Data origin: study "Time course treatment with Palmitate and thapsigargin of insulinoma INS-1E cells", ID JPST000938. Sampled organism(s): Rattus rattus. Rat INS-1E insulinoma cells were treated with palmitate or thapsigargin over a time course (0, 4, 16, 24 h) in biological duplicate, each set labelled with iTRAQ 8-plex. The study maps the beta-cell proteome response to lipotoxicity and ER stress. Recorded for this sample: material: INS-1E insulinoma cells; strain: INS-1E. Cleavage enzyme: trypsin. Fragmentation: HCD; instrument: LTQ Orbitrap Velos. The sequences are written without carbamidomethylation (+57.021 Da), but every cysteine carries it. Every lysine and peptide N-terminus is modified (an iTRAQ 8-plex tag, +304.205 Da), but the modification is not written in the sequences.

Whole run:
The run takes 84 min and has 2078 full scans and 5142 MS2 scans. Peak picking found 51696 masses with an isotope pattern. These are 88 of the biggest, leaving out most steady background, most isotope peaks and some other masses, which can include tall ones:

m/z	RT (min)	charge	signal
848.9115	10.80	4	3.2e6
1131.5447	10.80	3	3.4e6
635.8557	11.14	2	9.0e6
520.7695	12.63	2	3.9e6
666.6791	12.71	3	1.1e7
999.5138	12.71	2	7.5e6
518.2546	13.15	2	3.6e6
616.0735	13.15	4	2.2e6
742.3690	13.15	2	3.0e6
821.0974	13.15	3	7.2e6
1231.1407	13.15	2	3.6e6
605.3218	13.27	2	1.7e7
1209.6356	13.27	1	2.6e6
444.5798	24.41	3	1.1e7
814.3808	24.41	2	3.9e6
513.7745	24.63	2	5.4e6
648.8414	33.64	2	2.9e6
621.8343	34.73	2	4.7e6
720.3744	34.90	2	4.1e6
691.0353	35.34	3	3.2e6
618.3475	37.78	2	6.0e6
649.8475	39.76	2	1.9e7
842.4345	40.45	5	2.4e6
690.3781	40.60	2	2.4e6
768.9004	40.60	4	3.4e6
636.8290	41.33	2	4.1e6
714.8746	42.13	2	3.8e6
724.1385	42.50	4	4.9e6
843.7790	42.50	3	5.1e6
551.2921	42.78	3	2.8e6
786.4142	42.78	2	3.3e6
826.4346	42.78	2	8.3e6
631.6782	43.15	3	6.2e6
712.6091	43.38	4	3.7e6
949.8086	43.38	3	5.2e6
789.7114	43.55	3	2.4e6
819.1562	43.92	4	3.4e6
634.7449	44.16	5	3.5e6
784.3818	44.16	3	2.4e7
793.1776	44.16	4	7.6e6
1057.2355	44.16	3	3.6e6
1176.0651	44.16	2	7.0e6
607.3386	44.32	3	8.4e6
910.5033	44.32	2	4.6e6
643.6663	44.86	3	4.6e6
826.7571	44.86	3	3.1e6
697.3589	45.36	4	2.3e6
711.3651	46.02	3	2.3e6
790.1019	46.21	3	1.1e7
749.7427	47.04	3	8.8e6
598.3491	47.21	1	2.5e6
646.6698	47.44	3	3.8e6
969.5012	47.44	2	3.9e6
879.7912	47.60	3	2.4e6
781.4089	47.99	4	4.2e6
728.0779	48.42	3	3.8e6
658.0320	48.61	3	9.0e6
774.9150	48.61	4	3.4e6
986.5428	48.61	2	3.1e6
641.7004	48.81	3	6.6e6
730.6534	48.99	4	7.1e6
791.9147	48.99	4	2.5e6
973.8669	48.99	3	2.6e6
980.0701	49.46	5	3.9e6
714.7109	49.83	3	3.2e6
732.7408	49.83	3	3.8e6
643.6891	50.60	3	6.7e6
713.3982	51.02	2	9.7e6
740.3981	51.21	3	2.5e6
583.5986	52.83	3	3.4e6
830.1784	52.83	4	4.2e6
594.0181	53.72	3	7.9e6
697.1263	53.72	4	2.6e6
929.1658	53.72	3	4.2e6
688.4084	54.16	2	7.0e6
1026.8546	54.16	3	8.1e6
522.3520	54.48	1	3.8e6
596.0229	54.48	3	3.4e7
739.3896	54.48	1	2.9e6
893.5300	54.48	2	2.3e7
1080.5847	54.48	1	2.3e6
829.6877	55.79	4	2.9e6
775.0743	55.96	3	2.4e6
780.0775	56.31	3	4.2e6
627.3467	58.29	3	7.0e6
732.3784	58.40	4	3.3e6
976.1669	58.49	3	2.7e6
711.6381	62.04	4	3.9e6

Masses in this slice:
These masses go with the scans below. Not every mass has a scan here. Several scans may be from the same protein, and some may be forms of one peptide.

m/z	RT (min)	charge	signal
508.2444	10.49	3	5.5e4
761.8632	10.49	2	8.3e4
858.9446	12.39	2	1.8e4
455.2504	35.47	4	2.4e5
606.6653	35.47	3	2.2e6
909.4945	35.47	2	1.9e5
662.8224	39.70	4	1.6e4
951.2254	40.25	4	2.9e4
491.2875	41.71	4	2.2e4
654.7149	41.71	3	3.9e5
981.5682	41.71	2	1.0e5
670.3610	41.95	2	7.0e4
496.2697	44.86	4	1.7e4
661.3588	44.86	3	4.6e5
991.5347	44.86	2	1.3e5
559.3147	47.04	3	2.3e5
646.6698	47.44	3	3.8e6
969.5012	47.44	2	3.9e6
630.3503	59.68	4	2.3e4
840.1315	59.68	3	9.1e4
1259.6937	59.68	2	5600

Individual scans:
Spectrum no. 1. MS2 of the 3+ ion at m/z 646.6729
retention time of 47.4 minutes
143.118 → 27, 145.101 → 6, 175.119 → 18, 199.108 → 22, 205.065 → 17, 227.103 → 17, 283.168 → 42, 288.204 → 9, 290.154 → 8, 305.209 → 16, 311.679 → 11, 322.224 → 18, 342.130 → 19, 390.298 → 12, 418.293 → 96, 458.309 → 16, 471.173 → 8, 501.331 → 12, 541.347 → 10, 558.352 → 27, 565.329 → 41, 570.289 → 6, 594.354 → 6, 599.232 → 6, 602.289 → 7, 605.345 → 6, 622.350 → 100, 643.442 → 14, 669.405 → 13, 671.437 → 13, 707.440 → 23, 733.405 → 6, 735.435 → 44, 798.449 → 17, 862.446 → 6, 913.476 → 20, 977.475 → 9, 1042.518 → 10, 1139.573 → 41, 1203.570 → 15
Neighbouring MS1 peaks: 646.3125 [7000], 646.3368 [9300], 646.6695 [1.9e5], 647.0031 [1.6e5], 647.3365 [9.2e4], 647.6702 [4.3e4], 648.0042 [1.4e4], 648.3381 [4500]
Identified fragments: y1 175.119; y2 288.204; y4 458.309; y5 605.345; y6 733.405; y7 862.446; y8 977.475; y10 1203.570; y10++ 602.289; b1 418.293; b2 565.329; b3 622.350; b4 735.435; y5-CH4SO 541.347; y6-CH4SO 669.405; y7-CH4SO 798.449; y8-CH4SO 913.476; y9-CH4SO 1042.518; y10-CH4SO 1139.573; y10-CH4SO++ 570.289; b2-CH4SO 501.331; b3-CH4SO 558.352; b4-CH4SO 671.437; a1 390.298; a3 594.354; a4 707.440; internal PE-CO 199.108; internal M[+15.9949]G 205.065; internal PE 227.103; internal PED 342.130; internal PEDE 471.173; internal PEDEQ 599.232; intact tag 305.209
First choice: IM[+15.9949]GIPEDEQM[+15.9949]GLLR (99%)
Source protein: Myosin-9 (Myh9, Q62812, Rattus norvegicus)

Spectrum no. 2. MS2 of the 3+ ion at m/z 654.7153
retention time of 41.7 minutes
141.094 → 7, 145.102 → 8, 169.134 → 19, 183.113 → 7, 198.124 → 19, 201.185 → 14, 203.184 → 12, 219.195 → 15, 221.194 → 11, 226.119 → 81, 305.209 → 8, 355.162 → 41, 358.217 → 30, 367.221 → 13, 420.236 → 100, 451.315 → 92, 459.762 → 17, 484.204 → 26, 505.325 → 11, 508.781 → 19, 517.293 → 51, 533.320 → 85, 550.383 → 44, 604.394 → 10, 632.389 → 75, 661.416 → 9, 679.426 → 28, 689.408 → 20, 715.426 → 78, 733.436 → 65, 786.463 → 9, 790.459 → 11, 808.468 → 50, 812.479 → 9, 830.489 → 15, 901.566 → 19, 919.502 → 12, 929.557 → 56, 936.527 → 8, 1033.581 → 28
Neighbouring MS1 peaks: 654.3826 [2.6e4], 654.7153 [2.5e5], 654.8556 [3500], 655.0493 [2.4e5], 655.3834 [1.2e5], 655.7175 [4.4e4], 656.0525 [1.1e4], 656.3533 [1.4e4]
Identified fragments: y1 451.315; y2 550.383; y3 679.426; y4 808.468; y5 936.527; y6 1033.581; y6++ 517.293; b1 420.236; b2 533.320; b3 632.389; b4 733.436; b5 830.489; b6 929.557; y3-H2O 661.416; y4-H2O 790.459; y5-NH3 919.502; y5-H2O++ 459.762; y6-NH3++ 508.781; b5-H2O 812.479; a2 505.325; a3 604.394; a6 901.566; internal PQ-CO 198.124; internal PQ 226.119; internal PQE 355.162; internal PQEE 484.204; intact tag 305.209
First choice: DIVTPVPQEEVK (99%)
Source protein: Calcium-dependent secretion activator 1 (Cadps, Q62717, Rattus norvegicus)

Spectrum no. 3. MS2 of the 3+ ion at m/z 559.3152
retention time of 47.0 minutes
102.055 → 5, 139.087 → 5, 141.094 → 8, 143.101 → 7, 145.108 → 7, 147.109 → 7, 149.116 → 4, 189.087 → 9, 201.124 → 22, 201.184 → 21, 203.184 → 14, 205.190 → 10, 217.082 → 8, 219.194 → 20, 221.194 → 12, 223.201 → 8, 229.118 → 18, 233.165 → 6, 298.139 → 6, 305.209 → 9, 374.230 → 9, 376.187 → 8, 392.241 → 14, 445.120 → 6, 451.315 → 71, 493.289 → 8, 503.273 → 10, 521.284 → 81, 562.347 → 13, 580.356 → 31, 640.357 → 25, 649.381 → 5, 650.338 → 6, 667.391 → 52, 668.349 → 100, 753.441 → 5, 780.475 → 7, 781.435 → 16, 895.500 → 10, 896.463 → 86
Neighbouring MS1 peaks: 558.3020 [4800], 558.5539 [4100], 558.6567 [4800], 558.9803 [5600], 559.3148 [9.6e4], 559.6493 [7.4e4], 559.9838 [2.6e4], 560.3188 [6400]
Identified fragments: y1 451.315; y2 580.356; y3 667.391; y4 780.475; y5 895.500; b1 392.241; b2 521.284; b3 668.349; b4 781.435; b5 896.463; y2-H2O 562.347; y3-H2O 649.381; b2-H2O 503.273; b3-H2O 650.338; a2 493.289; a3 640.357; a4 753.441; internal SE-CO 189.087; internal LS 201.124; internal SE 217.082; internal ID 229.118; internal FID 376.187; imm E 102.055; intact tag 305.209
First choice: SEFIDLSEK (99%)
Source protein: DNA-directed RNA polymerase I subunit RPA2 (Polr1b, O54888, Rattus norvegicus)

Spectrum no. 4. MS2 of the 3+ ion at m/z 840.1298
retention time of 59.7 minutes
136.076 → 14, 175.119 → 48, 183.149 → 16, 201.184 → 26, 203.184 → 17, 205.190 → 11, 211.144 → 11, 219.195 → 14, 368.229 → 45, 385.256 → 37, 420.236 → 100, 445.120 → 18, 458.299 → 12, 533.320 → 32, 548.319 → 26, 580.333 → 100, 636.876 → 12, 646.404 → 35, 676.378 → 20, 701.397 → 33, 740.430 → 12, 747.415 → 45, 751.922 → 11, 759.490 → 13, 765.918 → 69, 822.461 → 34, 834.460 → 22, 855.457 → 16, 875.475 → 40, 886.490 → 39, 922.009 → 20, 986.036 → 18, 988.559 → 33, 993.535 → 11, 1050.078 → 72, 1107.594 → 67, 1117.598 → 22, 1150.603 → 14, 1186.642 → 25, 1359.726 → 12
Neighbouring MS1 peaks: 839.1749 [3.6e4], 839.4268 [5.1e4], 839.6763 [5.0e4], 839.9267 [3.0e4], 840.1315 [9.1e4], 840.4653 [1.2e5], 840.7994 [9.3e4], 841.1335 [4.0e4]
Identified fragments: y1 175.119; y3 385.256; y4 548.319; y5 676.378; y6 747.415; y7 875.475; y8 988.559; y9 1117.598; y11 1359.726; y16++ 993.535; y17++ 1050.078; b1 420.236; b2 533.320; b3 646.404; b4 759.490; b5++ 458.299; b7++ 580.333; b8++ 636.876; b9++ 701.397; b10++ 765.918; b11++ 822.461; b12++ 886.490; b13++ 922.009; b14++ 986.036; y3-NH3 368.229; p-NH3+++ 834.460; internal PI-CO 183.149; internal PI 211.144; imm Y 136.076
First choice: DIILREDLEELQAQYPIR (99%)
Source protein: NADH-cytochrome b5 reductase 1 (Cyb5r1, Q5EB81, Rattus norvegicus)

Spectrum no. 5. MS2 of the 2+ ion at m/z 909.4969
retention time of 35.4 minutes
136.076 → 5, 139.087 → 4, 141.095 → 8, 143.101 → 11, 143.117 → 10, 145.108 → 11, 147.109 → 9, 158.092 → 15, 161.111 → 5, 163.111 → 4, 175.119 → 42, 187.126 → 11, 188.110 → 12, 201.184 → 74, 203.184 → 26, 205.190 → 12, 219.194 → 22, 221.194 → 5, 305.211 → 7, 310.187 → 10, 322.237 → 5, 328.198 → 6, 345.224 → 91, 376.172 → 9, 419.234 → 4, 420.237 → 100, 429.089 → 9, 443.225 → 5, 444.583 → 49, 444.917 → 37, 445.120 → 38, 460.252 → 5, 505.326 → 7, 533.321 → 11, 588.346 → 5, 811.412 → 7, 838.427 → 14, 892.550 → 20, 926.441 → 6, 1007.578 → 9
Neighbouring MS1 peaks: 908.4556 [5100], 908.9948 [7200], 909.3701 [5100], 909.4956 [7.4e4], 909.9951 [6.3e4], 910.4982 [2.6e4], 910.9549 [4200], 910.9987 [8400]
Identified fragments: y1 175.119; y3 345.224; y4 460.252; y5 892.550; y6 1007.578; b1 420.237; b2 533.321; b4 811.412; b5 926.441; y1-NH3 158.092; y3-NH3 328.198; y4-NH3 443.225; a2 505.326; imm Y 136.076; intact tag 305.211
First choice: DLYDDKDGLR (99%)
Source protein: Splicing factor 3a, subunit 3 (Sf3a3, Q4KLI7, Rattus norvegicus)

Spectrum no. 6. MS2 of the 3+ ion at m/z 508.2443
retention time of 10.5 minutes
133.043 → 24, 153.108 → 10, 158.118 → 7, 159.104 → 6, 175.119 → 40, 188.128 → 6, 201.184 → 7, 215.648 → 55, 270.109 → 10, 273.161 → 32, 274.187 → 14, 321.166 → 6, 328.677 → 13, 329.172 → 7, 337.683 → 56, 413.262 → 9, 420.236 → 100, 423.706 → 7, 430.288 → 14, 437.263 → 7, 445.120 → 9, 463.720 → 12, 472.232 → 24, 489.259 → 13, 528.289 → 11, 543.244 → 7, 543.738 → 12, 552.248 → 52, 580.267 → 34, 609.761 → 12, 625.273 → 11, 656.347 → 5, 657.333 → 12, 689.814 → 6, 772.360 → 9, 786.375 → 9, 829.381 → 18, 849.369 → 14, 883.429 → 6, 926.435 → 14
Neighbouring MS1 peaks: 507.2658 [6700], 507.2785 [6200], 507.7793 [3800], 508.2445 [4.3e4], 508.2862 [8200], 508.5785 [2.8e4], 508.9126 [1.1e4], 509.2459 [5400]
Identified fragments: y1 175.119; y2 274.187; y3 430.288; y3++ 215.648; y4++ 273.161; y5++ 337.683; y7++ 423.706; y8++ 472.232; y9++ 552.248; b1 420.236; b2 580.267; b5 849.369; b8++ 625.273; y3-NH3 413.262; y4-NH3 528.289; y5-H2O 656.347; y5-NH3 657.333; y5-H2O++ 328.677; y5-NH3++ 329.172; y6-NH3 772.360; y7-NH3 829.381; y8-NH3 926.435; y8-NH3++ 463.720; y9-H2O++ 543.244; y9-NH3++ 543.738; internal PGD 270.109; imm C(cam) 133.043
First choice: DCPGDEDRVR (99%)
Source protein: Coiled-coil domain-containing protein 22 (Ccdc22, P86182, Rattus norvegicus)

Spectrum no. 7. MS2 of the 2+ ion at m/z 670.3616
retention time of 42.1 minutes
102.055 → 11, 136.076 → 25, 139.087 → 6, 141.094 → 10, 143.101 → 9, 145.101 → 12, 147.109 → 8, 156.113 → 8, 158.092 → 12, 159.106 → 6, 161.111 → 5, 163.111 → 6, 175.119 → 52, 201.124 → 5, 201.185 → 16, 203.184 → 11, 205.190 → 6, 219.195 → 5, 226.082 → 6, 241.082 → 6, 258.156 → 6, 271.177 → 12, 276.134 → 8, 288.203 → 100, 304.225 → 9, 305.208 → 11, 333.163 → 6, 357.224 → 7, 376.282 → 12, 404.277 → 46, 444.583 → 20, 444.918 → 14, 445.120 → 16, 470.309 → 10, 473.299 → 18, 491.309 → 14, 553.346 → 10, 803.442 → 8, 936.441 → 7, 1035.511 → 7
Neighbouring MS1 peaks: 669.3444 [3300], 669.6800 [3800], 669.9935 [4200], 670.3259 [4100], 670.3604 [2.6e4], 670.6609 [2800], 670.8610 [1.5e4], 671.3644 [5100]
Identified fragments: y1 175.119; y2 288.203; y7 936.441; b1 404.277; y1-NH3 158.092; y2-NH3 271.177; b6-NH3 1035.511; a1 376.282; internal FQ 276.134; imm E 102.055; intact tag 305.208
First choice: VFQEEDLR (90%)
Source protein: Exportin-4 (Xpo4, A0ABK0LER7, Rattus norvegicus)

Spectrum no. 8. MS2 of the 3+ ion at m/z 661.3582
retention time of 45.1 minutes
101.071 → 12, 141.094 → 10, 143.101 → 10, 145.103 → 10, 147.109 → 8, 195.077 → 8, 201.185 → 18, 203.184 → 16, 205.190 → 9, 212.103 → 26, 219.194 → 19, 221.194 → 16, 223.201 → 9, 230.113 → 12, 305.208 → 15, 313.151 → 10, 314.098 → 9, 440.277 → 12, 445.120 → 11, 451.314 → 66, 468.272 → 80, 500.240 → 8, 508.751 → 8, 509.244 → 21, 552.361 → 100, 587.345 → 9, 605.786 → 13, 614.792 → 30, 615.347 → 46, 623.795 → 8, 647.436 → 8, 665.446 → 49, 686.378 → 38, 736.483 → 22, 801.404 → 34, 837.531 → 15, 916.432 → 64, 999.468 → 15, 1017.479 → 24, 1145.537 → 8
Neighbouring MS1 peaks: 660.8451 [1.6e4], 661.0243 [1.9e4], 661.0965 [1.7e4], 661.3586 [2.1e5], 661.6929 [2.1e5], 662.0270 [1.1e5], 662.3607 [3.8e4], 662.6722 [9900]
Identified fragments: y1 451.314; y2 552.361; y3 665.446; y4 736.483; y5 837.531; b1 468.272; b2 615.347; b3 686.378; b4 801.404; b5 916.432; b6 1017.479; b7 1145.537; y3-H2O 647.436; b6-H2O 999.468; a1 440.277; a2 587.345; internal TQ-H2O 212.103; internal TQ 230.113; imm Q 101.071; intact tag 305.208
First choice: YFADDTQTALTK (99%)
Source protein: E3 UFM1-protein ligase 1 (Ufl1, B2GV24, Rattus norvegicus)

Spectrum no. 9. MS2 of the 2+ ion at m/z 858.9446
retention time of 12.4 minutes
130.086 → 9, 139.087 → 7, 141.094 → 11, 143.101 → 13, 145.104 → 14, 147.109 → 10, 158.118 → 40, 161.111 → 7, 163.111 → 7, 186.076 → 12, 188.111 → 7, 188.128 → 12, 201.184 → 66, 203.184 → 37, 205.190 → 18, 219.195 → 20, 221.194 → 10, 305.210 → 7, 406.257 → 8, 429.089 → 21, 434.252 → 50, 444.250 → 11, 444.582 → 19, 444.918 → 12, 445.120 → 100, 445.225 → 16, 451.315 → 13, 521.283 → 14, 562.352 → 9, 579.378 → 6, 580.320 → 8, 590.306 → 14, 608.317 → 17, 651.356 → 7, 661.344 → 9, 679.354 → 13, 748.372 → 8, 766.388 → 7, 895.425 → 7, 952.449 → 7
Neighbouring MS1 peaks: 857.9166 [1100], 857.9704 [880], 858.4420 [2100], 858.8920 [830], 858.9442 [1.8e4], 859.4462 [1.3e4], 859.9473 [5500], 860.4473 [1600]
Identified fragments: y1 451.315; y2 579.378; b1 434.252; b2 521.283; b3 608.317; b4 679.354; b5 766.388; b6 895.425; b7 952.449; y2-NH3 562.352; b3-H2O 590.306; b4-H2O 661.344; b5-H2O 748.372; a1 406.257; a3 580.320; a4 651.356; intact tag 305.210
First choice: ESSASEGADQK (99%)
Source protein: Scaffold attachment factor B1 (Safb, O88453, Rattus norvegicus)

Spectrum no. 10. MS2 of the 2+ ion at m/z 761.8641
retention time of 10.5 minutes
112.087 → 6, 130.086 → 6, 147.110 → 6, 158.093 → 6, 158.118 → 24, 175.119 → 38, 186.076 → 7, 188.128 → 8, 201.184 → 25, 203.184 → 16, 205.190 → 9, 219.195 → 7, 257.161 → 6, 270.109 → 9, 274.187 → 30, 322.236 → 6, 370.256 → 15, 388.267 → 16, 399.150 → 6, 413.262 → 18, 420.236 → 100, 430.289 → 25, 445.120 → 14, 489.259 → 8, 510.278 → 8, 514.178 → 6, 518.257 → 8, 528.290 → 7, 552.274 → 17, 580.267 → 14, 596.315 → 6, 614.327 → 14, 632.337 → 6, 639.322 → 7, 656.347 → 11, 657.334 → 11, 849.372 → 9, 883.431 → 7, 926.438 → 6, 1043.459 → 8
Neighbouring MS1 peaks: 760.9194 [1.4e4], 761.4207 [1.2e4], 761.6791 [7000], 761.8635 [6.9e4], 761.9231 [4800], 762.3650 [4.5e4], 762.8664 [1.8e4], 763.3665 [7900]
The same neutral mass as scan 6, at another charge and at about the same time. Recurring here: that scan's b1, b2, b5, y1, y2 and y3.
Identified fragments: y1 175.119; y2 274.187; y3 430.289; b1 420.236; b2 580.267; b5 849.372; y1-NH3 158.093; y2-NH3 257.161; y3-NH3 413.262; y4-NH3 528.290; y5-H2O 656.347; y5-NH3 657.334; y8-NH3 926.438; a2 552.274; internal PGD 270.109; internal PGDE 399.150; internal PGDED 514.178; imm R-NH3 112.087
First choice: DCPGDEDRVR (99%)
Source protein: Coiled-coil domain-containing protein 22 (Ccdc22, P86182, Rattus norvegicus)

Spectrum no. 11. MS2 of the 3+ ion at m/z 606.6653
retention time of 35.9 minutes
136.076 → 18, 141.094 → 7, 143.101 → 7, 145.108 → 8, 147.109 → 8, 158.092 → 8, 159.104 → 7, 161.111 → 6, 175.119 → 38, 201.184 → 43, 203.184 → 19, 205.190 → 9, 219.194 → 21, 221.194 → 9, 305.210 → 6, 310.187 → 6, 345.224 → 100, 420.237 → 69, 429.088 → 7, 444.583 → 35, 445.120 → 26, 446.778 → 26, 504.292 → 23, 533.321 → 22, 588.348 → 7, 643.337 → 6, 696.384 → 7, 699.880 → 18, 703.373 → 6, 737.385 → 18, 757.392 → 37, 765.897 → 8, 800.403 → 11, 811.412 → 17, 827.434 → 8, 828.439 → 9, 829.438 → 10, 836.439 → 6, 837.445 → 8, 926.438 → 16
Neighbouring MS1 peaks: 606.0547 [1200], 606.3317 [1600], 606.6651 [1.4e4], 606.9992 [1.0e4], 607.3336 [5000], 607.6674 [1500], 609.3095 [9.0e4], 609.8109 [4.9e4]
The same neutral mass as scan 5, at another charge. The peaks in common include scan 5's b1, b2, b4, b5, y1 and y3.
Identified fragments: y1 175.119; y3 345.224; y5++ 446.778; y6++ 504.292; y8++ 643.337; y9++ 699.880; b1 420.237; b2 533.321; b3 696.384; b4 811.412; b5 926.438; b7++ 737.385; b8++ 765.897; y1-NH3 158.092; imm Y 136.076; intact tag 305.210
First choice: DLYDDKDGLR (99%)
Source protein: Splicing factor 3a, subunit 3 (Sf3a3, Q4KLI7, Rattus norvegicus)

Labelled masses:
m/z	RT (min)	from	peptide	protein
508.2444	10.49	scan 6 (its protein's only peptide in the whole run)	DCPGDEDRVR	Ccdc22 (rests on one peptide)
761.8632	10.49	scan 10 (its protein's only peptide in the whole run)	DCPGDEDRVR	Ccdc22 (rests on one peptide)
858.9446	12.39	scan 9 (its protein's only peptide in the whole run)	ESSASEGADQK	Safb (rests on one peptide)
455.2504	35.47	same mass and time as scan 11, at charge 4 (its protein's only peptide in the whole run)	DLYDDKDGLR	Sf3a3 (rests on one peptide)
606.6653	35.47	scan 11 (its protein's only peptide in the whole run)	DLYDDKDGLR	Sf3a3 (rests on one peptide)
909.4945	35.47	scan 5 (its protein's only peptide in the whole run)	DLYDDKDGLR	Sf3a3 (rests on one peptide)
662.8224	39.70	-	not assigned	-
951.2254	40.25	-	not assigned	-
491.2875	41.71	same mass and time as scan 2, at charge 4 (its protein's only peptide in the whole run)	DIVTPVPQEEVK	Cadps (rests on one peptide)
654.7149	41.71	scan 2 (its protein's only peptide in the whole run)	DIVTPVPQEEVK	Cadps (rests on one peptide)
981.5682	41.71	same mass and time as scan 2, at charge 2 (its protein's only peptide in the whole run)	DIVTPVPQEEVK	Cadps (rests on one peptide)
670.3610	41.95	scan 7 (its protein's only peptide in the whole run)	VFQEEDLR	Xpo4 (rests on one peptide)
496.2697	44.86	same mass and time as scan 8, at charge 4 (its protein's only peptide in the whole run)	YFADDTQTALTK	Ufl1 (rests on one peptide)
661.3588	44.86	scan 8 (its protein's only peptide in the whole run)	YFADDTQTALTK	Ufl1 (rests on one peptide)
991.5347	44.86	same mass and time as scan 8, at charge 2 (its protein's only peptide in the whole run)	YFADDTQTALTK	Ufl1 (rests on one peptide)
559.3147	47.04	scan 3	SEFIDLSEK	Polr1b
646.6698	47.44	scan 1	IM[+15.9949]GIPEDEQM[+15.9949]GLLR	Myh9
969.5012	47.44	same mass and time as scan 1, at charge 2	IM[+15.9949]GIPEDEQM[+15.9949]GLLR	Myh9
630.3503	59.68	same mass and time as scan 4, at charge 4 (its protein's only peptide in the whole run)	DIILREDLEELQAQYPIR	Cyb5r1 (rests on one peptide)
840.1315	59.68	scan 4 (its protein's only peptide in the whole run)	DIILREDLEELQAQYPIR	Cyb5r1 (rests on one peptide)
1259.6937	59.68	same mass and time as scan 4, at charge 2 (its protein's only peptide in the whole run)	DIILREDLEELQAQYPIR	Cyb5r1 (rests on one peptide)